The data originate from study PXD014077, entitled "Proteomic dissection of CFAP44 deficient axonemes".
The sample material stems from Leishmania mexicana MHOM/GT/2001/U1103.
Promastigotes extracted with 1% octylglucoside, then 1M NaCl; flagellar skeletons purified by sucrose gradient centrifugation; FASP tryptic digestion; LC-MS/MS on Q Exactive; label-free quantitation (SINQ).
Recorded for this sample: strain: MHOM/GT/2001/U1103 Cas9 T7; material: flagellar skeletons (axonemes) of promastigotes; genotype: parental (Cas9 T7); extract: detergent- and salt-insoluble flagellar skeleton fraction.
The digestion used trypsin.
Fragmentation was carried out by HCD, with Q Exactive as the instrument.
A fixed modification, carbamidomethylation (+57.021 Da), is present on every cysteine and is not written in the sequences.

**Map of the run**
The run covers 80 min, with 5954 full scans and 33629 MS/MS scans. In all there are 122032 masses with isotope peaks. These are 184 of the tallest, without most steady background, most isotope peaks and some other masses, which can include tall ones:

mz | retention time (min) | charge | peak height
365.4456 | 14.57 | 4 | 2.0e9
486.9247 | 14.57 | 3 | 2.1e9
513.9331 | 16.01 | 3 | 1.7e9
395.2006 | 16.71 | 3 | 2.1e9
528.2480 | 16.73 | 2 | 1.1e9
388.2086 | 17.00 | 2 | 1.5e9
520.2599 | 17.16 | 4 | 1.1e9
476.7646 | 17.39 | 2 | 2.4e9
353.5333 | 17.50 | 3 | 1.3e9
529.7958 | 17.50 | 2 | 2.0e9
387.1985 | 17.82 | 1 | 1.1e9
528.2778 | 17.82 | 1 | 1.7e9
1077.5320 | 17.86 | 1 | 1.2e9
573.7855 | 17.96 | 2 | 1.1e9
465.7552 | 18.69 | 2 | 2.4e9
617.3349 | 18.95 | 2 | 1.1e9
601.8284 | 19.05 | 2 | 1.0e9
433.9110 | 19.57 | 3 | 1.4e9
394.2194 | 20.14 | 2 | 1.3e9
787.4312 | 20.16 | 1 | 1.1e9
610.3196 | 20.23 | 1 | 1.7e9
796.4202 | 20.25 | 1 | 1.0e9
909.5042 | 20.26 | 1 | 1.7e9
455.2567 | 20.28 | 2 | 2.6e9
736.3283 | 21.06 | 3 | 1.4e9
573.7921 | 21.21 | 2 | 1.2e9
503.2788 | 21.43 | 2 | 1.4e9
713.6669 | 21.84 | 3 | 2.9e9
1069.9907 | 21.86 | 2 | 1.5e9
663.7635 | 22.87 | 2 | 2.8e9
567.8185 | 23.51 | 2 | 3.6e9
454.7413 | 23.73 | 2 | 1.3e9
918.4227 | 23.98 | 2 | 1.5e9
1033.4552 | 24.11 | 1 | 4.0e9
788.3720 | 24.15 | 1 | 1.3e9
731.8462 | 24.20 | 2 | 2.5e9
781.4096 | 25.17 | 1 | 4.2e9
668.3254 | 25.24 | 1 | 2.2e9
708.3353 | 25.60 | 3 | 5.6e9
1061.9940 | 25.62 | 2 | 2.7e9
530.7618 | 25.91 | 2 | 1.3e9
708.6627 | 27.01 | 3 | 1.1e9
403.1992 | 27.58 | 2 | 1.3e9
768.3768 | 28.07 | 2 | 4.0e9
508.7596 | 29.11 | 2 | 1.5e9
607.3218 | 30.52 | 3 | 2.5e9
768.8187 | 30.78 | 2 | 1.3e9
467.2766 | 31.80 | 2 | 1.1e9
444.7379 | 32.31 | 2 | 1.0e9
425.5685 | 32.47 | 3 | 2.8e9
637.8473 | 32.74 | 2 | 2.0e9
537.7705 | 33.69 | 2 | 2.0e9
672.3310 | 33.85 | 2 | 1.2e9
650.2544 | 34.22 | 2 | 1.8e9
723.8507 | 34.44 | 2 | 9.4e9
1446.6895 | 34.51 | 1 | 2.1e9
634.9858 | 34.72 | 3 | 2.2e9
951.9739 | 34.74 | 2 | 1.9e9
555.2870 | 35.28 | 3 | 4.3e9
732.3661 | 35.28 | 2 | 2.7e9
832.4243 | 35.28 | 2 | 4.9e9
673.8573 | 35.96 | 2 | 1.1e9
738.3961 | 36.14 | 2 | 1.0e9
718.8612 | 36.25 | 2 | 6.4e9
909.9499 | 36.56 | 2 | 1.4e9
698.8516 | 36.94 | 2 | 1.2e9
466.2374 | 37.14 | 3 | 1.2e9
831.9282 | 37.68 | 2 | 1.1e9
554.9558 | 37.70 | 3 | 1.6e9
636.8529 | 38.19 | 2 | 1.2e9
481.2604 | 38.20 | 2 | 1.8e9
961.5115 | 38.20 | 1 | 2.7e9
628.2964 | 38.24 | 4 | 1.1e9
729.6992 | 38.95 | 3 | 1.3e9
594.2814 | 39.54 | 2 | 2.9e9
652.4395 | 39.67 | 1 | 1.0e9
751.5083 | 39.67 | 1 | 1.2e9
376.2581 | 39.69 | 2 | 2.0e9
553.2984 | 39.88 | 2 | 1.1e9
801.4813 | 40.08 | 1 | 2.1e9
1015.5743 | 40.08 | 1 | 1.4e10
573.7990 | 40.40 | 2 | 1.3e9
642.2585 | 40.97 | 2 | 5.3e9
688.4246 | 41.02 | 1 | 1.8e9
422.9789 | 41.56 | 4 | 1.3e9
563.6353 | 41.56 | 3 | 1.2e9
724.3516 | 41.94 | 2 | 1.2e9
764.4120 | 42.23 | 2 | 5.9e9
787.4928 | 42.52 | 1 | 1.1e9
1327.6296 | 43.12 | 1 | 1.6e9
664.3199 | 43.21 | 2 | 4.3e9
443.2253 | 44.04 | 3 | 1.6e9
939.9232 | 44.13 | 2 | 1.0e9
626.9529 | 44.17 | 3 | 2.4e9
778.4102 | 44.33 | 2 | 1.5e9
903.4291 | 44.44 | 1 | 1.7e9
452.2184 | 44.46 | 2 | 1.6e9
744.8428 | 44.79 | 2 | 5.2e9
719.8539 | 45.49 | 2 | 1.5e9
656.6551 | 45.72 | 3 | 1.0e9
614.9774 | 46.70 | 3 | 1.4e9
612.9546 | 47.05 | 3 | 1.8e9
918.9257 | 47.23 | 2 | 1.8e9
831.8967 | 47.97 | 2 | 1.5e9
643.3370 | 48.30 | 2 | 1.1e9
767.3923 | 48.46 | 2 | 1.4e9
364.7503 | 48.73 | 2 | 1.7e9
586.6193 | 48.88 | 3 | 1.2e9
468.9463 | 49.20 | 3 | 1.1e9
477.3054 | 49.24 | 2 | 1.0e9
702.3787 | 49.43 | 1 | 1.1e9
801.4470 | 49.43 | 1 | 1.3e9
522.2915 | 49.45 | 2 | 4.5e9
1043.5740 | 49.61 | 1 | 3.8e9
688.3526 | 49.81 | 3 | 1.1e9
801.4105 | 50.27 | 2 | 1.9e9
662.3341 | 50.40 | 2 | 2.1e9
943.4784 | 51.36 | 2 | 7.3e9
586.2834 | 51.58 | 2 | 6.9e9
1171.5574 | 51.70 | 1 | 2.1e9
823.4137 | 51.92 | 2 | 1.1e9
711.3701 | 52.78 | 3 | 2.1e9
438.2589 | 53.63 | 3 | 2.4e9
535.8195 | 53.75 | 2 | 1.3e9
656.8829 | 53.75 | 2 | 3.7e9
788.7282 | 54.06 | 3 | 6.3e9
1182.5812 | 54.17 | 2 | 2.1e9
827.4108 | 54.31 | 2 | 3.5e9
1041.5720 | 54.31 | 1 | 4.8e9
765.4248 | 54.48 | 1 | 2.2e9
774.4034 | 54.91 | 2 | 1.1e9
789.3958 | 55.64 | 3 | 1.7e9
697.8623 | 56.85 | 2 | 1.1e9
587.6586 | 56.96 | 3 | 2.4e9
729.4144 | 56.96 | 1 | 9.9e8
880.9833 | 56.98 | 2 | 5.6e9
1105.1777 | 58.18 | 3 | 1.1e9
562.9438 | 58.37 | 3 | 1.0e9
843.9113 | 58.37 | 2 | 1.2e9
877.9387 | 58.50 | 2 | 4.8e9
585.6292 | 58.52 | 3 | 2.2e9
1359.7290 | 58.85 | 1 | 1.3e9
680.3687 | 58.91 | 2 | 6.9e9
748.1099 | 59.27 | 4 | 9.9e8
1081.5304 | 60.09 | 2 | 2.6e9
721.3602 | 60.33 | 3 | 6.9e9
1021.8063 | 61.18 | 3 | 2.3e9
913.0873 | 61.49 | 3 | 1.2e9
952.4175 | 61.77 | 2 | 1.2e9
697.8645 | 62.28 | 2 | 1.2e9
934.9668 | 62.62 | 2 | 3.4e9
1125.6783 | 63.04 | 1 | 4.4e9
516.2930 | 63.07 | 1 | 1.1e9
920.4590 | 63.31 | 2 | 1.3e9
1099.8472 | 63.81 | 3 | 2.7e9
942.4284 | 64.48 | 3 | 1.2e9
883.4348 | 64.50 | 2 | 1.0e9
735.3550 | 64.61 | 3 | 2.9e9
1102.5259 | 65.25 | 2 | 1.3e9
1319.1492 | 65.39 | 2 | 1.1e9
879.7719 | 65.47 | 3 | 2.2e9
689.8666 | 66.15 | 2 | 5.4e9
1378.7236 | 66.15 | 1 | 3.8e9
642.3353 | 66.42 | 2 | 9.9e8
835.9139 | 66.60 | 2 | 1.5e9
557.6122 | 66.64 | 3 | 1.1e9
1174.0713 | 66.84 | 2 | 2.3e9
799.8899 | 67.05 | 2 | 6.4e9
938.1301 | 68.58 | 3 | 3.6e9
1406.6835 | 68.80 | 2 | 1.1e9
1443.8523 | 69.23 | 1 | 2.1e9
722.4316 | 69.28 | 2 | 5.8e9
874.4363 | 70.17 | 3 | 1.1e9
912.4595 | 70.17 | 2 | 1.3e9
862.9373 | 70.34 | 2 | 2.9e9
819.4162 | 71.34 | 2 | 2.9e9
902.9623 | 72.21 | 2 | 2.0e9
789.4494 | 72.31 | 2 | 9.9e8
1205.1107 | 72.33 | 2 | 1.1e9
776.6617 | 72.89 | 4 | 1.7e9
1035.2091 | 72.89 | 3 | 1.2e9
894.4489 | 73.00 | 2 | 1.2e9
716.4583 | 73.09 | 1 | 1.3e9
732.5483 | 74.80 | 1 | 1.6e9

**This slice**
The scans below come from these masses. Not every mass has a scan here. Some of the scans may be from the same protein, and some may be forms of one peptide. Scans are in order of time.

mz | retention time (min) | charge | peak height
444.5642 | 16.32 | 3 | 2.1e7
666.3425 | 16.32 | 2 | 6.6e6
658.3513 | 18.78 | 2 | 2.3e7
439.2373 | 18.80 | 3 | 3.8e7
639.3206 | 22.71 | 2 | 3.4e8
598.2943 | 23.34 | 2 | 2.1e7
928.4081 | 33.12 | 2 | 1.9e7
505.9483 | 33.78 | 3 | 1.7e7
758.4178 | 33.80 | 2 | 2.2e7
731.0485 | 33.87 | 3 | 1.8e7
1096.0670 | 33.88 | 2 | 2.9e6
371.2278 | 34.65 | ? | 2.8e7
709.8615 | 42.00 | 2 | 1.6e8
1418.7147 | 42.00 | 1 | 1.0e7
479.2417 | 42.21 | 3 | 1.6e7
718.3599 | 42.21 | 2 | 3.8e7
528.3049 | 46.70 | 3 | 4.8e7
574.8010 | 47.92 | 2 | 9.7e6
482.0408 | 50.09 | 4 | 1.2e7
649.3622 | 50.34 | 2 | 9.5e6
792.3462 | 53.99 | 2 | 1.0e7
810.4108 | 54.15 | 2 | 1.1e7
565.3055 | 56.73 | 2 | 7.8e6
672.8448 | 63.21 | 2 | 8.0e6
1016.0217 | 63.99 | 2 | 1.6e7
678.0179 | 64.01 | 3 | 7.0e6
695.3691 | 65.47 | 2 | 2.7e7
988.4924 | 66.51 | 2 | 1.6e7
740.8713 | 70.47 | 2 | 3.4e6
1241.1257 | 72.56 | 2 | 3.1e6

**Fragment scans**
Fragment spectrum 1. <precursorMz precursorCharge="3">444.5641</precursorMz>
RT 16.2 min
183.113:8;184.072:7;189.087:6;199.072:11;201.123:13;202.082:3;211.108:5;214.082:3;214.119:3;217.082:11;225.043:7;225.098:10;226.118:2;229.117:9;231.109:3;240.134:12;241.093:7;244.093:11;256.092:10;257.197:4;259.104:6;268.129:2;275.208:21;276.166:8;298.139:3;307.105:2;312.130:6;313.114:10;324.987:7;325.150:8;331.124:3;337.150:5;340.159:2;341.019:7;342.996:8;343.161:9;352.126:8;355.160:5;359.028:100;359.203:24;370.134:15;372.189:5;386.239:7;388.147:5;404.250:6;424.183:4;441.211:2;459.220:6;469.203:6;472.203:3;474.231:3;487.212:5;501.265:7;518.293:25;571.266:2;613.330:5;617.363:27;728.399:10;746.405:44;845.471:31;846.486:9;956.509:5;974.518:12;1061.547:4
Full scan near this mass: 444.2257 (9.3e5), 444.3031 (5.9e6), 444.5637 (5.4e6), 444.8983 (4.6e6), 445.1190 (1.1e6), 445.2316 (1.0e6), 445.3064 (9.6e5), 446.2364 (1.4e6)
Labelled peaks:
275.21,y2
404.25,y3
518.29,y4
617.36,y5
746.41,y6
845.47,y7
974.52,y8
1061.55,y9
214.12,b3
487.21,b6
257.20,y2-H2O
386.24,y3-H2O
501.27,y4-NH3
728.40,y6-H2O
956.51,y8-H2O
340.16,b5-H2O
469.20,b6-H2O
459.22,a6
184.07,internal GGS-H2O
202.08,internal GGS
259.10,internal GGGS
325.15,internal EVN-H2O
331.12,internal GGSE
343.16,internal EVN
372.19,internal NEK
472.20,internal EVNE
Sequence: VGGGSEVEVNEKK 99%

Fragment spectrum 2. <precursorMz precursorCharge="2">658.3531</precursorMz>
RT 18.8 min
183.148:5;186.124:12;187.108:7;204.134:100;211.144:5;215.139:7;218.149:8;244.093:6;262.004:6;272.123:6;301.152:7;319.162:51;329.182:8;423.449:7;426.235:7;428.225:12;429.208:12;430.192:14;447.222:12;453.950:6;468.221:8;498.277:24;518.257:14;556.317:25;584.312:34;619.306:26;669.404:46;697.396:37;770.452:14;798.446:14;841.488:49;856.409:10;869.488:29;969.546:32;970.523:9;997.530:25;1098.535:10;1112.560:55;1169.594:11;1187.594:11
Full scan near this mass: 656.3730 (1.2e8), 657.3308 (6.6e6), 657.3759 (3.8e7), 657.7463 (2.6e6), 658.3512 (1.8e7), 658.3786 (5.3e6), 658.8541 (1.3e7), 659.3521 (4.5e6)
Labelled peaks:
204.13,y2
319.16,y3
447.22,y4
518.26,y5
619.31,y6
428.23,b4
584.31,b6
697.40,b7
798.45,b8
869.49,b9
997.53,b10
1112.56,b11
1169.59,b12
186.12,y2-H2O
187.11,y2-NH3
301.15,y3-H2O
429.21,y4-H2O
430.19,y4-NH3
468.22,b5-NH3
426.24,b9-H2O++
556.32,a6
669.40,a7
770.45,a8
841.49,a9
969.55,a10
215.14,internal IT
244.09,internal QD
272.12,internal DGV
Sequence: VGRDGVITAQDGK 99%

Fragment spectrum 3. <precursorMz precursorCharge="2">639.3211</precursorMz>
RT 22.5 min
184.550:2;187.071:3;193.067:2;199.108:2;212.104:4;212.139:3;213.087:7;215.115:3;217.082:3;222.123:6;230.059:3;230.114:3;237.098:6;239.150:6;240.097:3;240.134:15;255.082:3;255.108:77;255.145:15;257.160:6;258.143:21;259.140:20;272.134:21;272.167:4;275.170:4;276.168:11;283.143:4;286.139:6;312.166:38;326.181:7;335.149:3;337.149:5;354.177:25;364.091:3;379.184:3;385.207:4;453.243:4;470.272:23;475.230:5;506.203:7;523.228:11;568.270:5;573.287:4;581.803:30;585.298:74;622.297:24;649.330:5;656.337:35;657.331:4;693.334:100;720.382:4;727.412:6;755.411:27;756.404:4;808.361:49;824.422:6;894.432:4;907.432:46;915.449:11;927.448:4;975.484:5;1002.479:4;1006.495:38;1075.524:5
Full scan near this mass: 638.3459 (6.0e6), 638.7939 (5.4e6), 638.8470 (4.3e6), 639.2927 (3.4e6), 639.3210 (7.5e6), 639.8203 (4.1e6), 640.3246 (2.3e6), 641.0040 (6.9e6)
Labelled peaks:
276.17,y2
523.23,y4
622.30,y5
693.33,y6
808.36,y7
907.43,y8
1006.50,y9
581.80,y10++
272.13,b2
470.27,b4
585.30,b5
656.34,b6
755.41,b7
915.45,b8
1002.48,b9
259.14,y2-NH3
506.20,y4-NH3
573.29,y10-NH3++
255.11,b2-NH3
354.18,b3-NH3
453.24,b4-NH3
568.27,b5-NH3
727.41,a7
187.07,internal DA
286.14,internal VDA
385.21,internal VVDA
Sequence: DRVVDAVCSTR 99%

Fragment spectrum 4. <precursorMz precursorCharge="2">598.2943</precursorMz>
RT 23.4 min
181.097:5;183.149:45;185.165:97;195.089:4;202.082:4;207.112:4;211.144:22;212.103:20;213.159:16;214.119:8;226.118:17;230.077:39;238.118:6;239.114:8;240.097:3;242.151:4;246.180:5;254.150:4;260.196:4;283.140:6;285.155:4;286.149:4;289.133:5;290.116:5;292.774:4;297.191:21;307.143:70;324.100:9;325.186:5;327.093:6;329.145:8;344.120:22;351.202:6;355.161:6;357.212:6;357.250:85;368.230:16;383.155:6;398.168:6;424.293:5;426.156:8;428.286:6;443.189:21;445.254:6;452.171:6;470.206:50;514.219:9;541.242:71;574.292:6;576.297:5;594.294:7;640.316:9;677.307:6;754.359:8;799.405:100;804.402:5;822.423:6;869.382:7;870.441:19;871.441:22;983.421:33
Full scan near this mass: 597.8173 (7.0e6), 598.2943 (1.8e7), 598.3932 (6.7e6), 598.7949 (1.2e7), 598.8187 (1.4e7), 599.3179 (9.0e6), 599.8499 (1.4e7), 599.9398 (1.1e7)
Labelled peaks:
307.14,y2
470.21,y3
541.24,y4
640.32,y5
754.36,y6
869.38,y7
983.42,y8
213.16,b2
289.13,y2-H2O
290.12,y2-NH3
185.17,a2
285.16,internal NVA
329.15,internal VND
344.12,internal NDN
443.19,internal VNDN
Sequence: IVNDNVAYCK 99%

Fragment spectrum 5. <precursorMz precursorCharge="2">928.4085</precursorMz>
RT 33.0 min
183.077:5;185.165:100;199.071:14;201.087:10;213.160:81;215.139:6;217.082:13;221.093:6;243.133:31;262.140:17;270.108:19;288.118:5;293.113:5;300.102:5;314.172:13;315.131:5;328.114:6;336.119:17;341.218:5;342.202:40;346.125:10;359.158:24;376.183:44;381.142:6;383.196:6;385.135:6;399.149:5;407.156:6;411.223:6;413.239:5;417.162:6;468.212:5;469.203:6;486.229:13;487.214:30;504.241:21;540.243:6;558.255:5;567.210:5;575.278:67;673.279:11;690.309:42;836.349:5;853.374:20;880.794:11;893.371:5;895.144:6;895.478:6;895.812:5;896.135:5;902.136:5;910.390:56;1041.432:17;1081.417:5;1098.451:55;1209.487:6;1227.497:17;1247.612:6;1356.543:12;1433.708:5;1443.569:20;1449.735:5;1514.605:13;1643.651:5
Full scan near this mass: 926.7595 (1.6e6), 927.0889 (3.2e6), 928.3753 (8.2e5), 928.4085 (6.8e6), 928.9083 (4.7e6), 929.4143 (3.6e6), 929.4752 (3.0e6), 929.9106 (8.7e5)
Labelled peaks:
262.14,y2
376.18,y3
504.24,y4
575.28,y5
690.31,y6
853.37,y7
910.39,y8
1041.43,y9
1098.45,y10
1227.50,y11
1356.54,y12
1443.57,y13
1514.61,y14
1643.65,y15
213.16,b2
342.20,b3
413.24,b4
359.16,y3-NH3
486.23,y4-H2O
487.21,y4-NH3
558.26,y5-NH3
673.28,y6-NH3
836.35,y7-NH3
893.37,y8-NH3
1081.42,y10-NH3
1209.49,y11-H2O
185.17,a2
183.08,internal EA-H2O
199.07,internal SE-H2O
201.09,internal EA
215.14,internal LE-CO
217.08,internal SE
221.09,internal GY
243.13,internal LE
270.11,internal EAS-H2O
288.12,internal EAS
314.17,internal LEA
315.13,internal DAQ
328.11,internal SEE-H2O
336.12,internal GYD
346.13,internal SEE
407.16,internal GYDA
417.16,internal EASE
Sequence: VLEASEEGMGYDAQNDK 99%

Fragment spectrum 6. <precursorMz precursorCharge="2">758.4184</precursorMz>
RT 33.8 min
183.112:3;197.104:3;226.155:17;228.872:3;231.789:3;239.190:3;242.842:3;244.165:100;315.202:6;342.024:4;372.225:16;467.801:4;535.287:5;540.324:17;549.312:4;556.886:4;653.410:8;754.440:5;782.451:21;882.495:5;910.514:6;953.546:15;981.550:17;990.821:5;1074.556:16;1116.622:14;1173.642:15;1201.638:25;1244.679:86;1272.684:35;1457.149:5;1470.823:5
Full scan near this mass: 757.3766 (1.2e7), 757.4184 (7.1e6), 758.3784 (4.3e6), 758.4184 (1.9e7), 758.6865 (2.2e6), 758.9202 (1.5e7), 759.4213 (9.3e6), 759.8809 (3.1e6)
Labelled peaks:
244.17,y2
315.20,y3
372.23,y4
535.29,y5
540.32,b5
653.41,b6
782.45,b7
910.51,b8
981.55,b9
1201.64,b11
1272.68,b12
226.16,y2-H2O
197.10,b2-NH3
1173.64,a11
1244.68,a12
Sequence: GRNVIIEQAYGAPK 99%

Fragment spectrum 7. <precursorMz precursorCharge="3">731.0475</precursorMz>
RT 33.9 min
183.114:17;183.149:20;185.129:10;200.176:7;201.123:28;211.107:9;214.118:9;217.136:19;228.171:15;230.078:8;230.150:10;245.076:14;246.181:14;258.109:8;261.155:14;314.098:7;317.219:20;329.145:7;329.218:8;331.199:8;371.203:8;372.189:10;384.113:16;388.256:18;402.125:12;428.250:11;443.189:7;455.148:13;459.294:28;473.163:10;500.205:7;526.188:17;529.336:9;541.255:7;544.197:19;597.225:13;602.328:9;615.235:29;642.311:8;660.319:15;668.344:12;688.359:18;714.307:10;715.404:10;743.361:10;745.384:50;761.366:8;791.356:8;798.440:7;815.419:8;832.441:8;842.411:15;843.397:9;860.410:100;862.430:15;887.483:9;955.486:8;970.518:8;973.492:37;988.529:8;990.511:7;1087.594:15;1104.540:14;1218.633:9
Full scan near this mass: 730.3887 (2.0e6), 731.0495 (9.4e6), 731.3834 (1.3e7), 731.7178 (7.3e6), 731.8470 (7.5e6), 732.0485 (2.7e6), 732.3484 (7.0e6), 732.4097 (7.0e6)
Labelled peaks:
246.18,y2
317.22,y3
388.26,y4
459.29,y5
230.15,y5++
688.36,y8
745.38,y9
860.41,y10
973.49,y11
1104.54,y12
228.17,b2
329.22,b3
529.34,b5
887.48,b8
988.53,b9
1087.59,b10
1218.63,b11
955.49,y11-H2O
970.52,b9-H2O
200.18,a2
183.11,internal VT-H2O
201.12,internal VT
214.12,internal AAA
230.08,internal N[Deamidated]GG
258.11,internal DAA
329.15,internal DAAA
Sequence: KVTVTKDDTVMLN[Deamidated]GGGDAAAVK 99%

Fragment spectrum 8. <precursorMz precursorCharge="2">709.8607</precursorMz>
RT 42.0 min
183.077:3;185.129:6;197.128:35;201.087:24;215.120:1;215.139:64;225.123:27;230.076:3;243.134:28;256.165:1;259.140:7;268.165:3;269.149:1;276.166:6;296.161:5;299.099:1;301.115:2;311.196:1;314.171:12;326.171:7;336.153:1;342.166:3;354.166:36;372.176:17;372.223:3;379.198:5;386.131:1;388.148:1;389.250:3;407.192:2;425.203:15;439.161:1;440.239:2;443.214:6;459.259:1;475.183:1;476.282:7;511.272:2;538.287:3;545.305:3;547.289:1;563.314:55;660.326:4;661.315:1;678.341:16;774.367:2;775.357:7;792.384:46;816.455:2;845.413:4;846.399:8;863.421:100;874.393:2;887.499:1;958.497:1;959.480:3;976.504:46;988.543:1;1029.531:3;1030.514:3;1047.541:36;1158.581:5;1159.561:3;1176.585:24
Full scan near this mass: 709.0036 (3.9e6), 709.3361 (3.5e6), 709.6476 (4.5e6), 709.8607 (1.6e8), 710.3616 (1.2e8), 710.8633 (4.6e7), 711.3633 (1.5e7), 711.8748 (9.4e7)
Labelled peaks:
276.17,y2
389.25,y3
476.28,y4
563.31,y5
678.34,y6
792.38,y7
863.42,y8
976.50,y9
1047.54,y10
1176.59,y11
243.13,b2
372.18,b3
443.21,b4
259.14,y2-NH3
372.22,y3-NH3
459.26,y4-NH3
545.31,y5-H2O
660.33,y6-H2O
661.32,y6-NH3
774.37,y7-H2O
775.36,y7-NH3
845.41,y8-H2O
846.40,y8-NH3
958.50,y9-H2O
959.48,y9-NH3
1029.53,y10-H2O
1030.51,y10-NH3
1158.58,y11-H2O
1159.56,y11-NH3
225.12,b2-H2O
354.17,b3-H2O
425.20,b4-H2O
538.29,b5-H2O
215.14,a2
183.08,internal EA-H2O
185.13,internal AL
201.09,internal EA
230.08,internal ND
256.17,internal ALA
296.16,internal LEA-H2O
301.12,internal AND
314.17,internal LEA
388.15,internal ANDS
Sequence: ELEALANDSSLTR 99%

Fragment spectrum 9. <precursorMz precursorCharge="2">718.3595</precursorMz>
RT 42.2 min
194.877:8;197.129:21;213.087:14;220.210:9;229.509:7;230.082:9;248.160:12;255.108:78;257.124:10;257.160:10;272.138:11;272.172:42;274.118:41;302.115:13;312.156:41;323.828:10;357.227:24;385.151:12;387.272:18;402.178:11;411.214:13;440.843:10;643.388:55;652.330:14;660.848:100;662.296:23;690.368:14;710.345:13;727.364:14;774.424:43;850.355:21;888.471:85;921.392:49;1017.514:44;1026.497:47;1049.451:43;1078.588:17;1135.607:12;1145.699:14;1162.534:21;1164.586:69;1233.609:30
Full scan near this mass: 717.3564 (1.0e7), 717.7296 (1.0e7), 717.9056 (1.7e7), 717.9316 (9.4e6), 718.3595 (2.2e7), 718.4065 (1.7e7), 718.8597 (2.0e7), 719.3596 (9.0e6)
Labelled peaks:
387.27,y3
643.39,y6
774.42,y7
888.47,y8
1017.51,y9
1164.59,y10
660.85,y11++
272.14,b2
662.30,b5
850.36,b7
921.39,b8
1049.45,b9
1162.53,b10
257.16,y2-NH3
652.33,y11-NH3++
255.11,b2-NH3
402.18,b3-NH3
257.12,internal GAQ
Sequence: DRFENMGAQLVR 99%

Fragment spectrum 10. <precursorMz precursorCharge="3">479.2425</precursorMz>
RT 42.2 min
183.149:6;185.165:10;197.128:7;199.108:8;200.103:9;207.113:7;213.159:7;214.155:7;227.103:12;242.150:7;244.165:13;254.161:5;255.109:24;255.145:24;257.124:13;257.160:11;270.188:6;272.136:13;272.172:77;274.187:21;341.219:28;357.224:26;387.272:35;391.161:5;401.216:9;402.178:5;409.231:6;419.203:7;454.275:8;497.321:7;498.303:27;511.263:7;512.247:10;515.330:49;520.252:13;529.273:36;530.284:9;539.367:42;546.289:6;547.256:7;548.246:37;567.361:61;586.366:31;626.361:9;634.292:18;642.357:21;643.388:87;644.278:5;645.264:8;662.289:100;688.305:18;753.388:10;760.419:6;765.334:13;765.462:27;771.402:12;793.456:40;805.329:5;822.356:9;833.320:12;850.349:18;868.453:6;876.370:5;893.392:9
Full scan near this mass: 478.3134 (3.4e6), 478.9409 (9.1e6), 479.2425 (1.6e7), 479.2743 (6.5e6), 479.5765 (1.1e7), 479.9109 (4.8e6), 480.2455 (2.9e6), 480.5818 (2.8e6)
Same neutral mass as scan 9, at another charge and at about the same time. The peaks in common include scan 9's b2, b5, b7, y3 and y6.
Labelled peaks:
274.19,y2
387.27,y3
515.33,y4
586.37,y5
643.39,y6
272.14,b2
419.20,b3
548.25,b4
662.29,b5
850.35,b7
257.16,y2-NH3
497.32,y4-H2O
498.30,y4-NH3
626.36,y6-NH3
255.11,b2-NH3
402.18,b3-NH3
644.28,b5-H2O
645.26,b5-NH3
833.32,b7-NH3
520.25,a4
634.29,a5
822.36,a7
185.17,internal LV-CO
200.10,internal AQ
213.16,internal LV
214.16,internal QL-CO
242.15,internal QL
257.12,internal GAQ
341.22,internal QLV
391.16,internal FEN
Sequence: DRFENMGAQLVR 99%
Probable second peptide in the scan: SLRPLPELQEPR/3 at m/z 478.94, with y2 272.17, b3 357.22, y3 401.22, b4 454.28, y4 529.27, b5 567.36, y5 642.36, y6 771.40, b7 793.46, y7 868.45

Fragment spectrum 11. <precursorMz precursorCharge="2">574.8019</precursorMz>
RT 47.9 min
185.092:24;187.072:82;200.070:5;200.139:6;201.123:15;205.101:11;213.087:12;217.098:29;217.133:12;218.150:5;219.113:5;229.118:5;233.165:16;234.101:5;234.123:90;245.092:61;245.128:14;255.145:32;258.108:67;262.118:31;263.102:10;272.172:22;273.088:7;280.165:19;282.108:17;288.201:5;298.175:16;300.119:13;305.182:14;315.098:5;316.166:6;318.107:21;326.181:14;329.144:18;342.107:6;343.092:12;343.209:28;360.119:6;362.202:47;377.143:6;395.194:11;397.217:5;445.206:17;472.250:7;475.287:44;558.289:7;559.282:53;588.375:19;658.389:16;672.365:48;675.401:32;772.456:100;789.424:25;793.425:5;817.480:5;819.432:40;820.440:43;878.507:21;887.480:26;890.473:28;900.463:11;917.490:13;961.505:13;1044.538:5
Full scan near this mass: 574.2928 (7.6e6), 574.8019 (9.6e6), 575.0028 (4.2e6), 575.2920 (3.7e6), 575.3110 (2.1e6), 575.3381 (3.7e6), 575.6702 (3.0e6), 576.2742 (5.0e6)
Labelled peaks:
218.15,y2
305.18,y3
362.20,y4
475.29,y5
588.38,y6
675.40,y7
772.46,y8
887.48,y9
262.12,b2
377.14,b3
200.14,y2-H2O
201.12,y2-NH3
245.09,b2-NH3
360.12,b3-NH3
234.12,a2
280.17,internal PSI-H2O
282.11,internal DPS-H2O
298.18,internal PSI
300.12,internal DPS
Sequence: NFDPSILGSAK 99%

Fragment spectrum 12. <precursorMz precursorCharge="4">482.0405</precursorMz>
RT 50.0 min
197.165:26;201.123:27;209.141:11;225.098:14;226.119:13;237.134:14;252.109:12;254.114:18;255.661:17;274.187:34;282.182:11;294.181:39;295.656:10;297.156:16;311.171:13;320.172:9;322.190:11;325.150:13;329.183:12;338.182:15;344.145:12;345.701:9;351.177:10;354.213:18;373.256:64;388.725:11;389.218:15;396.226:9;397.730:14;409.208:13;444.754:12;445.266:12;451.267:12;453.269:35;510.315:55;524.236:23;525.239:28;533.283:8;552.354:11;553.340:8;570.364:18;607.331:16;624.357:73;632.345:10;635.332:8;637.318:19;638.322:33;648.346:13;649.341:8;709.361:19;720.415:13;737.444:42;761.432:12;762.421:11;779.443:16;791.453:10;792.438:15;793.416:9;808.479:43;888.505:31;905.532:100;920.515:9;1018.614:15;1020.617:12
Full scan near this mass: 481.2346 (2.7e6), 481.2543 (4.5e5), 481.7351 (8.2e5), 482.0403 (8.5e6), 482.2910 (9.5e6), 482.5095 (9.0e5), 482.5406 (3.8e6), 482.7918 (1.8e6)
Labelled peaks:
274.19,y2
373.26,y3
510.32,y4
255.66,y4++
624.36,y5
737.44,y6
808.48,y7
905.53,y8
453.27,y8++
1018.61,y9
570.36,b5
354.21,b6++
397.73,b7++
1020.62,b9
607.33,y5-NH3
720.42,y6-NH3
791.45,y7-NH3
396.23,y7-NH3++
888.51,y8-NH3
444.75,y8-NH3++
552.35,b5-H2O
553.34,b5-NH3
345.70,b6-NH3++
388.73,b7-H2O++
389.22,b7-NH3++
445.27,b8-H2O++
201.12,internal SI
209.14,internal HV-CO
225.10,internal HS
237.13,internal HV
252.11,internal NH
282.18,internal LPA
311.17,internal IQS-H2O
320.17,internal SIH-H2O
329.18,internal IQS
338.18,internal SIH
351.18,internal NHV
451.27,internal IHSL
533.28,internal PALNH
Sequence: KIQSIHSLLPALNHVVR 99%

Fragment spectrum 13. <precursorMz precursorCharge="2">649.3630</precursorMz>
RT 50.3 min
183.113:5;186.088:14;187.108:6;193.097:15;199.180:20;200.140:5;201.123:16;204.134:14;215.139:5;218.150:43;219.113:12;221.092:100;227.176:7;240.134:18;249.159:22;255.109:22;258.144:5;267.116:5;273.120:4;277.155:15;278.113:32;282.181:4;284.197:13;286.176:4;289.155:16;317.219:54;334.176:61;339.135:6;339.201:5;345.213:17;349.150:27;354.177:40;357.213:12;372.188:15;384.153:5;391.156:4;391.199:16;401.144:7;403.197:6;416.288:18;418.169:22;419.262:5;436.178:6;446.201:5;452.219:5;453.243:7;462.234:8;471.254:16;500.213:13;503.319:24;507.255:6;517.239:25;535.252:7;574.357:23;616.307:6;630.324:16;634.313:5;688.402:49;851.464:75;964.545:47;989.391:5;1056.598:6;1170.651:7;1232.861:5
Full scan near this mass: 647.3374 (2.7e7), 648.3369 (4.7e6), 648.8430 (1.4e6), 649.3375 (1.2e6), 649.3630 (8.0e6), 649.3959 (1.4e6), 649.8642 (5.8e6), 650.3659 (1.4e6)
Labelled peaks:
218.15,y2
317.22,y3
416.29,y4
503.32,y5
574.36,y6
688.40,y7
851.46,y8
964.55,y9
221.09,b2
334.18,b3
200.14,y2-H2O
201.12,y2-NH3
193.10,a2
186.09,internal NA
187.11,internal SV
199.18,internal IL-CO
227.18,internal IL
240.13,internal ASV-H2O
249.16,internal LY-CO
255.11,internal NAS-H2O
258.14,internal ASV
273.12,internal NAS
277.16,internal LY
278.11,internal YN
284.20,internal GIL
286.18,internal SVV
349.15,internal YNA
357.21,internal ASVV
372.19,internal NASV
391.20,internal LYN
462.23,internal LYNA
Sequence: YGILYNASVVAK 99%

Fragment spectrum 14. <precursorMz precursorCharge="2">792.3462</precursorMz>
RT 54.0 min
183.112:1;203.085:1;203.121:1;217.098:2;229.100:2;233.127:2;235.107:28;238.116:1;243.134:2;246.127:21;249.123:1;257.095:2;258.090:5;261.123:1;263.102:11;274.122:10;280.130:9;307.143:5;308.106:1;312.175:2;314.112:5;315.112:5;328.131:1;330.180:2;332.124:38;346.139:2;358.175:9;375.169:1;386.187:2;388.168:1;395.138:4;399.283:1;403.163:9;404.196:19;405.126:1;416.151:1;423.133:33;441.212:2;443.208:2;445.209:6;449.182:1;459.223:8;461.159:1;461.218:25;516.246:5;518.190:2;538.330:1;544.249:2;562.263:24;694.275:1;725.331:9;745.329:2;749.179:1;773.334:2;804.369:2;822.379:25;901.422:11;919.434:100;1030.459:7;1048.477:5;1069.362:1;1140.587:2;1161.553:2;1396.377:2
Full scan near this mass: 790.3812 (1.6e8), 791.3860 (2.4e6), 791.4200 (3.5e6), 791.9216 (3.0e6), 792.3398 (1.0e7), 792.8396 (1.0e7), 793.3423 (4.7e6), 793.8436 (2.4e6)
Labelled peaks: nothing assigned
Sequence: unidentified

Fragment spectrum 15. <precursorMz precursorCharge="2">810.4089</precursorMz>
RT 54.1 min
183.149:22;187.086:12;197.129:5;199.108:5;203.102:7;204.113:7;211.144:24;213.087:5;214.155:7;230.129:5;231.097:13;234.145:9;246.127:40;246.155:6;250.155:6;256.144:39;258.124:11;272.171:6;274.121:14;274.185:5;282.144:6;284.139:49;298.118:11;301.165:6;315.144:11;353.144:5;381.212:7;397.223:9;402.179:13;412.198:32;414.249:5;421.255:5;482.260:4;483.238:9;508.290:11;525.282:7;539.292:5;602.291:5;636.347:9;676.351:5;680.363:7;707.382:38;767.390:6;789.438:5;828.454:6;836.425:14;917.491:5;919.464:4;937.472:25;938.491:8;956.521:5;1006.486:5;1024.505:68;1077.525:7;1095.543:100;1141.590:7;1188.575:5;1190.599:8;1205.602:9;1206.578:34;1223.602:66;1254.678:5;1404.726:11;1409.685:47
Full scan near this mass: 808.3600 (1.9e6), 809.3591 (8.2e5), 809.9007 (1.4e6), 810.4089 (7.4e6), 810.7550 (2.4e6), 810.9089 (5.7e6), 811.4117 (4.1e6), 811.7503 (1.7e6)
Labelled peaks:
274.19,y2
421.26,y3
508.29,y4
636.35,y5
707.38,y6
836.43,y7
937.47,y8
1024.51,y9
1095.54,y10
1223.60,y11
1409.69,y12
211.14,b2
397.22,b3
525.28,b4
919.46,y8-H2O
1006.49,y9-H2O
1077.53,y10-H2O
1206.58,y11-NH3
183.15,a2
203.10,internal TE-CO
213.09,internal TE-H2O
231.10,internal TE
256.14,internal PW-CO
284.14,internal PW
315.14,internal WQ
412.20,internal PWQ
483.24,internal PWQA
Sequence: LPWQASTEAQSFVR 90%

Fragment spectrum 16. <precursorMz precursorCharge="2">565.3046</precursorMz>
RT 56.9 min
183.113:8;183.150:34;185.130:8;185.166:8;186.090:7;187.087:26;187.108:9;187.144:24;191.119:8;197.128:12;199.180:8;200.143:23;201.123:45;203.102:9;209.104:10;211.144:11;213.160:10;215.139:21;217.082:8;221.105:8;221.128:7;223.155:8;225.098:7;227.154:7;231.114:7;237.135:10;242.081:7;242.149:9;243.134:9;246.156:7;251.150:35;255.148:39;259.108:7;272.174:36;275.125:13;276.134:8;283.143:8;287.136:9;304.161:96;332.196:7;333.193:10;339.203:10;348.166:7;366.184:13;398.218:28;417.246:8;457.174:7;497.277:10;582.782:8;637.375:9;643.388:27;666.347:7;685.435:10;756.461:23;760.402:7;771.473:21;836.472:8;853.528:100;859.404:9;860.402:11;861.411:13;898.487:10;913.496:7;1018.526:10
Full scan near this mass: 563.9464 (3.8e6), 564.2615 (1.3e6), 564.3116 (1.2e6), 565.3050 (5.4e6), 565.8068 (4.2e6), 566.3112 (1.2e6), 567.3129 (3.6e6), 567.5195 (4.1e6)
Labelled peaks: nothing assigned
Sequence: no reliable match

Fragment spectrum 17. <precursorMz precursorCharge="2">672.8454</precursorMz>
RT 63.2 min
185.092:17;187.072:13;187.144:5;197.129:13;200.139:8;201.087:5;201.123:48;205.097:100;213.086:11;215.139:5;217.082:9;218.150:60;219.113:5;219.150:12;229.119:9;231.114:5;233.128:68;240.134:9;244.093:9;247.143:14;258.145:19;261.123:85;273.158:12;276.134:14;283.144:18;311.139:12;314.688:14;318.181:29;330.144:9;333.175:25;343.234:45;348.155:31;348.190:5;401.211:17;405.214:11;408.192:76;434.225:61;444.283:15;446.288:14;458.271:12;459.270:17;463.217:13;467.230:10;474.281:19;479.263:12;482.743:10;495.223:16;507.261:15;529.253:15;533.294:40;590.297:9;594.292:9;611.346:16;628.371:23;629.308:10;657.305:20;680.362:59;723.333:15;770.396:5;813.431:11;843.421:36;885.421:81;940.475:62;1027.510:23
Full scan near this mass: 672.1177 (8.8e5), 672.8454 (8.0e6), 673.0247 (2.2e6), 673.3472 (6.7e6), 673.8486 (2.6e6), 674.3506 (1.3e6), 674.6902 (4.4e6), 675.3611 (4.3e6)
Labelled peaks:
218.15,y2
333.18,y3
434.23,y4
533.29,y5
680.36,y6
843.42,y7
940.48,y8
1027.51,y9
205.10,b2
318.18,b3
405.21,b4
200.14,y2-H2O
201.12,y2-NH3
330.14,internal SPY-H2O
348.16,internal SPY
348.19,internal FLS
408.19,internal PYF
463.22,internal FVTD
495.22,internal SPYF
507.26,internal PYFV
723.33,internal PYFVTD
Sequence: GFLSPYFVTDAK 99%

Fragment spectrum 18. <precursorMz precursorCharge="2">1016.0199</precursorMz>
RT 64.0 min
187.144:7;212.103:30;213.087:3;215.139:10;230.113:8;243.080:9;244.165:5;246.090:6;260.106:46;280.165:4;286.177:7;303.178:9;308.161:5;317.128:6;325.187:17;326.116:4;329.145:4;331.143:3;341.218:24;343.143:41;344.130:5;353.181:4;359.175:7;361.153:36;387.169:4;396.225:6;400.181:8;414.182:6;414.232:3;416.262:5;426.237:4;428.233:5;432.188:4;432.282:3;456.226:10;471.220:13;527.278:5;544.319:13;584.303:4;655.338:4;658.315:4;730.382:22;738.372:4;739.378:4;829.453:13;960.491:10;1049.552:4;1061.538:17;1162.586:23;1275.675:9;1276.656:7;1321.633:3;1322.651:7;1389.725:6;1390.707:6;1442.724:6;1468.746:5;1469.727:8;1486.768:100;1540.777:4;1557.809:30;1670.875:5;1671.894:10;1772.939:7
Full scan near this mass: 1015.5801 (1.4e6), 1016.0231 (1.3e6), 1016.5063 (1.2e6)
Labelled peaks:
303.18,y3
416.26,y4
544.32,y5
730.38,y7
829.45,y8
960.49,y9
1061.54,y10
1162.59,y11
1275.68,y12
1389.73,y13
1486.77,y14
1557.81,y15
1670.88,y16
260.11,b2
361.15,b3
1468.75,y14-H2O
1540.78,y15-NH3
243.08,b2-NH3
343.14,b3-H2O
344.13,b3-NH3
456.23,b4-H2O
187.14,internal TI-CO
212.10,internal PN
215.14,internal TI
230.11,internal QT
286.18,internal TIA
325.19,internal PNL
396.23,internal IAPN
414.23,internal QTIA
426.24,internal PNLT
Sequence: MQTIAPNLTTMVGEQIGAR 99%

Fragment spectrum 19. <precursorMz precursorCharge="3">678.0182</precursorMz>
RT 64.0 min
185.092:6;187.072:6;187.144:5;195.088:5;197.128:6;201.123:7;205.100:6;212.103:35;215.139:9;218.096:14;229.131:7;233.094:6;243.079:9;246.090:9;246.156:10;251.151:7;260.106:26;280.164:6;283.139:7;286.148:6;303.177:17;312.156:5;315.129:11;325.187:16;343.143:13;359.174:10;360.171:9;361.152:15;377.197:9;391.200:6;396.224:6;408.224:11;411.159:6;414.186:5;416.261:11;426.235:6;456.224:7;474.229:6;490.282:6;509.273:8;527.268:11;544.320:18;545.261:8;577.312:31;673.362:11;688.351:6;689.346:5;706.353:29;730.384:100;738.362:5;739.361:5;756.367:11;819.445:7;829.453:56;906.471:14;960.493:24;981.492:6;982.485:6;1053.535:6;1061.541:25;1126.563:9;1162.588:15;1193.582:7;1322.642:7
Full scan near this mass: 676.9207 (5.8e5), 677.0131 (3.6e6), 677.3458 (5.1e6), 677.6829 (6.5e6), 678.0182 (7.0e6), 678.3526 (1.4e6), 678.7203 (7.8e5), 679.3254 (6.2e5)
Labelled peaks:
246.16,y2
303.18,y3
416.26,y4
544.32,y5
673.36,y6
730.38,y7
829.45,y8
960.49,y9
1061.54,y10
1162.59,y11
260.11,b2
361.15,b3
756.37,b7
229.13,y2-NH3
286.15,y3-NH3
243.08,b2-NH3
343.14,b3-H2O
456.22,b4-H2O
527.27,b5-H2O
738.36,b7-H2O
1053.54,b10-H2O
187.07,internal GE
187.14,internal TI-CO
197.13,internal TI-H2O
205.10,internal TM-CO
212.10,internal PN
215.14,internal TI
233.09,internal TM
283.14,internal APN
315.13,internal GEQ
325.19,internal PNL
396.22,internal IAPN
426.24,internal PNLT
739.36,b7-H2O 13C
Sequence: MQTIAPNLTTMVGEQIGAR isolated at M+1 99%

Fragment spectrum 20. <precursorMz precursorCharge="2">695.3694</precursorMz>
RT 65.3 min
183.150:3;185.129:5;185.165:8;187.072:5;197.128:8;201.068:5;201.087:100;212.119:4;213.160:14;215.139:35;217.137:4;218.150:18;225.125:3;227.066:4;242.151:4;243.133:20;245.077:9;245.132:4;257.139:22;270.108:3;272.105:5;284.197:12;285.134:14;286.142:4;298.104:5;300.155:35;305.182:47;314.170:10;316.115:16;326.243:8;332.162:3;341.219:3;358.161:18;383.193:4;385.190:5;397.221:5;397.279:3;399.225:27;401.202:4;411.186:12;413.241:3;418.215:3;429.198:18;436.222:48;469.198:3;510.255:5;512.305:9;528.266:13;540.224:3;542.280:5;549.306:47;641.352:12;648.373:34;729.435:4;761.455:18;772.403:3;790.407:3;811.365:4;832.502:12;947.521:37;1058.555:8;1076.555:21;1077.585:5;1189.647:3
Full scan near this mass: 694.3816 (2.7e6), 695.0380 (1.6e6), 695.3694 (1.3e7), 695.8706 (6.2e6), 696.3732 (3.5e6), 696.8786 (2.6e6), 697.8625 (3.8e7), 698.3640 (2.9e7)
Labelled peaks:
218.15,y2
305.18,y3
436.22,y4
549.31,y5
648.37,y6
761.46,y7
832.50,y8
947.52,y9
1076.56,y10
1189.65,y11
201.09,b2
314.17,b3
418.22,y4-H2O
1058.56,y10-H2O
540.22,b5-H2O
185.13,internal AL
185.17,internal LV-CO
187.07,internal DA
213.16,internal LV
215.14,internal EL-CO
217.14,internal LM-CO
225.13,internal EL-H2O
227.07,internal ED-H2O
243.13,internal EL
245.08,internal ED
245.13,internal LM
284.20,internal ALV
298.10,internal EDA-H2O
300.16,internal DAL
316.12,internal EDA
326.24,internal LVL
332.16,internal LMS
358.16,internal LED
397.28,internal ALVL
399.23,internal DALV
429.20,internal LEDA
Sequence: AELEDALVLMSAK 99%

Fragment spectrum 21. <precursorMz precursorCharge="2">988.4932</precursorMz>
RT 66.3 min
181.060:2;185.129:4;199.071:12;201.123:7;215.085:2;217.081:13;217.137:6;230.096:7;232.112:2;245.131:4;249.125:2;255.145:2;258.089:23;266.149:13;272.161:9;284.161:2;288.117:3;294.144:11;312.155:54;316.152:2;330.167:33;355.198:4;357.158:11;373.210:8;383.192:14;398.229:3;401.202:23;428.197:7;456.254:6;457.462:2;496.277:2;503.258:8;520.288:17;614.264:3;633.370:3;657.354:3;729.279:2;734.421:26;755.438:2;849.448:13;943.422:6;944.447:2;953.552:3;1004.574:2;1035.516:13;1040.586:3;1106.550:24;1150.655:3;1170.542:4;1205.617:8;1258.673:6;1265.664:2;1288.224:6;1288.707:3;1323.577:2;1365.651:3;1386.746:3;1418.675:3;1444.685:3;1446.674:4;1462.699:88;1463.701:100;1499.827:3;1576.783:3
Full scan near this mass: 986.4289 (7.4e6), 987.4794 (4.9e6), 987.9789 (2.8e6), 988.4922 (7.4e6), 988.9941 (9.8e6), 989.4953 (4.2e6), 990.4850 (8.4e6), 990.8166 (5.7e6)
Labelled peaks:
520.29,y4
633.37,y5
734.42,y6
849.45,y7
1035.52,y9
1106.55,y10
1205.62,y11
1365.65,y12
1462.70,y13
217.08,b2
330.17,b3
401.20,b4
503.26,y4-NH3
1444.69,y13-H2O
199.07,b2-H2O
312.16,b3-H2O
383.19,b4-H2O
496.28,b5-H2O
373.21,a4
185.13,internal LA
201.12,internal SL
230.10,internal PC-CO
249.13,internal TF
258.09,internal PC
272.16,internal SLA
357.16,internal PCV
428.20,internal PCVA
614.26,internal PCVAGE
1463.70,y13 13C
Sequence: ESLAIPCVAGEDTLPTFR 99%

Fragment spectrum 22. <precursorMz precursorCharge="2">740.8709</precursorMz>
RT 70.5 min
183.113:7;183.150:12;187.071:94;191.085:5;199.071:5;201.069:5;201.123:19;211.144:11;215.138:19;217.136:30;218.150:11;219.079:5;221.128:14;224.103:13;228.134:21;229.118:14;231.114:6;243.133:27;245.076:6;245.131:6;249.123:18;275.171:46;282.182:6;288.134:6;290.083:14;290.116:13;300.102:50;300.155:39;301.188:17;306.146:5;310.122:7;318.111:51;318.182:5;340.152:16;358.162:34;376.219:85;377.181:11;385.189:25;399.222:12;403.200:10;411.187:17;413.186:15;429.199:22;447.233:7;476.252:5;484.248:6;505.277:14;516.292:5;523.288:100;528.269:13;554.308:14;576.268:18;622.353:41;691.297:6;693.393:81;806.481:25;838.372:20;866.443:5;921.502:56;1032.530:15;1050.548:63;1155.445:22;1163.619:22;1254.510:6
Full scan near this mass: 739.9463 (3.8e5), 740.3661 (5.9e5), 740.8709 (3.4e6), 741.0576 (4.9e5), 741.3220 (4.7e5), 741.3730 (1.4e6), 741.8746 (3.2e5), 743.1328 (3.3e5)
Labelled peaks:
218.15,y2
275.17,y3
376.22,y4
523.29,y5
622.35,y6
693.39,y7
806.48,y8
921.50,y9
1050.55,y10
1163.62,y11
187.07,b2
318.11,b3
201.12,y2-NH3
505.28,y5-H2O
1032.53,y10-H2O
300.10,b3-H2O
413.19,b4-H2O
290.12,a3
215.14,internal LE-CO
217.14,internal ML-CO
221.13,internal FT-CO
229.12,internal DI
231.11,internal FT-H2O
243.13,internal LE
245.08,internal ED
245.13,internal ML
249.12,internal FT
288.13,internal FTG-H2O
300.16,internal DIA
306.15,internal FTG
318.18,internal AVF
340.15,internal LED-H2O
358.16,internal LED
377.18,internal FTGA
399.22,internal DIAV
429.20,internal EDIA
Sequence: EGMLEDIAVFTGAK 99%

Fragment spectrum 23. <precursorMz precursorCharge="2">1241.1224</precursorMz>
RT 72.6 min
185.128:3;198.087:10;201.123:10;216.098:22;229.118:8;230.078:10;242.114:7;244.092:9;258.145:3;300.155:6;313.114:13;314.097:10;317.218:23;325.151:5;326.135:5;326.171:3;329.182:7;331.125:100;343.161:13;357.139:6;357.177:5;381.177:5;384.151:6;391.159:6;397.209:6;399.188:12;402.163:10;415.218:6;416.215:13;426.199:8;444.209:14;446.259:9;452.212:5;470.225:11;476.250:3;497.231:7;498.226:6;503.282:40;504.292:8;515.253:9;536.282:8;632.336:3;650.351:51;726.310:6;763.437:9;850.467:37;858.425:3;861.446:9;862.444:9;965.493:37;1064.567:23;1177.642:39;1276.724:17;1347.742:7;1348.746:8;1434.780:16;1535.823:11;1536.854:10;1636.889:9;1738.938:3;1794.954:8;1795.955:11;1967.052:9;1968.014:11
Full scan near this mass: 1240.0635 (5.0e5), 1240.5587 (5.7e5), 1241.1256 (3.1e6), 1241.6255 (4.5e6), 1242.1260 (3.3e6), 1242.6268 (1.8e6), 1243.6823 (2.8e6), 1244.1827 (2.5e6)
Labelled peaks:
317.22,y3
446.26,y4
503.28,y5
650.35,y6
763.44,y7
850.47,y8
965.49,y9
1064.57,y10
1177.64,y11
1276.72,y12
1347.74,y13
1434.78,y14
1535.82,y15
1636.89,y16
1794.95,y18
216.10,b2
331.13,b3
444.21,b4
515.25,b5
632.34,y6-H2O
198.09,b2-H2O
313.11,b3-H2O
314.10,b3-NH3
426.20,b4-H2O
497.23,b5-H2O
498.23,b5-NH3
726.31,b8-H2O
416.22,a4
185.13,internal LA
201.12,internal SI
229.12,internal DL
230.08,internal ND
244.09,internal AGD
258.15,internal SAV
300.16,internal DLA
343.16,internal NDL
357.18,internal DLAG
391.16,internal FGEG
415.22,internal LVDS
1348.75,y13 13C
1795.96,y18 13C
Sequence: TNDLAGDGTTTSAVLVDSIFGEGLK 99%

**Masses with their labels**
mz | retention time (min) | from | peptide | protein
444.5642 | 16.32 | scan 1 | VGGGSEVEVNEKK | Chaperonin HSP60, mitochondrial (E9ASX7)
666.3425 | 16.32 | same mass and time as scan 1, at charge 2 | VGGGSEVEVNEKK | Chaperonin HSP60, mitochondrial (E9ASX7)
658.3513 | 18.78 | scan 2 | VGRDGVITAQDGK | Chaperonin HSP60, mitochondrial (E9ASX7)
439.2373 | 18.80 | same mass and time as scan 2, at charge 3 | VGRDGVITAQDGK | Chaperonin HSP60, mitochondrial (E9ASX7)
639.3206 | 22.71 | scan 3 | DRVVDAVCSTR | Chaperonin HSP60, mitochondrial (E9ASX7)
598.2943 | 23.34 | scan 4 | IVNDNVAYCK | Nucleolar RNA binding protein (E9AQD3)
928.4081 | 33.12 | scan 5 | VLEASEEGMGYDAQNDK | Chaperonin HSP60, mitochondrial (E9ASX7)
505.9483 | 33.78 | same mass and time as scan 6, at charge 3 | GRNVIIEQAYGAPK | Chaperonin HSP60, mitochondrial (E9ASX7)
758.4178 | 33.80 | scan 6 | GRNVIIEQAYGAPK | Chaperonin HSP60, mitochondrial (E9ASX7)
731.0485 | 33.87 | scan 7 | KVTVTKDDTVMLN[Deamidated]GGGDAAAVK | a variant or close relative of Chaperonin HSP60, mitochondrial (E9ASX7)
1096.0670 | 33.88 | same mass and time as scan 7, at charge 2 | KVTVTKDDTVMLN[Deamidated]GGGDAAAVK | a variant or close relative of Chaperonin HSP60, mitochondrial (E9ASX7)
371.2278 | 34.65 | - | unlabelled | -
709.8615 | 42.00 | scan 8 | ELEALANDSSLTR | Chaperonin HSP60, mitochondrial (E9ASX7)
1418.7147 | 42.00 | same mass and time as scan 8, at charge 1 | ELEALANDSSLTR | Chaperonin HSP60, mitochondrial (E9ASX7)
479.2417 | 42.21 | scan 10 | DRFENMGAQLVR | Chaperonin HSP60, mitochondrial (E9ASX7)
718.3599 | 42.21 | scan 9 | DRFENMGAQLVR | Chaperonin HSP60, mitochondrial (E9ASX7)
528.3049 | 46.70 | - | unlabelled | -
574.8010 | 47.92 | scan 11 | NFDPSILGSAK | Chaperonin HSP60, mitochondrial (E9ASX7)
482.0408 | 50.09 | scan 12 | KIQSIHSLLPALNHVVR | a variant or close relative of Chaperonin HSP60, mitochondrial (E9ASX7)
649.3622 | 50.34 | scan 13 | YGILYNASVVAK | Nucleolar RNA binding protein (E9AQD3)
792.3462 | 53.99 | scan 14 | unlabelled | -
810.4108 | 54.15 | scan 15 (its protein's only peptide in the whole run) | LPWQASTEAQSFVR | MIF4G domain-containing protein (E9AQC4) (rests on one peptide)
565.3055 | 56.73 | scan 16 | unlabelled | -
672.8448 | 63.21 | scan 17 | GFLSPYFVTDAK | Chaperonin HSP60, mitochondrial (E9ASX7)
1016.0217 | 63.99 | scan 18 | MQTIAPNLTTMVGEQIGAR | Nucleolar RNA binding protein (E9AQD3)
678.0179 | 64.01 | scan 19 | MQTIAPNLTTMVGEQIGAR isolated at M+1 | Nucleolar RNA binding protein (E9AQD3)
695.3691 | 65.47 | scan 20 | AELEDALVLMSAK | a variant or close relative of Chaperonin HSP60, mitochondrial (E9ASX7)
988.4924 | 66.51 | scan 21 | ESLAIPCVAGEDTLPTFR | Nucleolar RNA binding protein (E9AQD3)
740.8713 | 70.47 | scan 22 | EGMLEDIAVFTGAK | Chaperonin HSP60, mitochondrial (E9ASX7)
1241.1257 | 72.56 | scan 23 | TNDLAGDGTTTSAVLVDSIFGEGLK | Chaperonin HSP60, mitochondrial (E9ASX7)

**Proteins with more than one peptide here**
- Scans 1, 2, 3, 5, 6, 7, 8, 9, 10, 11, 12, 17, 20, 22 and 23: 14 peptides of Chaperonin HSP60, mitochondrial (LMXM_36_2020, E9ASX7) or of its close relatives.
- Scans 4, 13, 18, 19 and 21: 4 peptides of Nucleolar RNA binding protein (LMXM_15_1380, E9AQD3). These scans cover residues 82-99, 179-188, 261-279 and 320-331 of its 447 residues.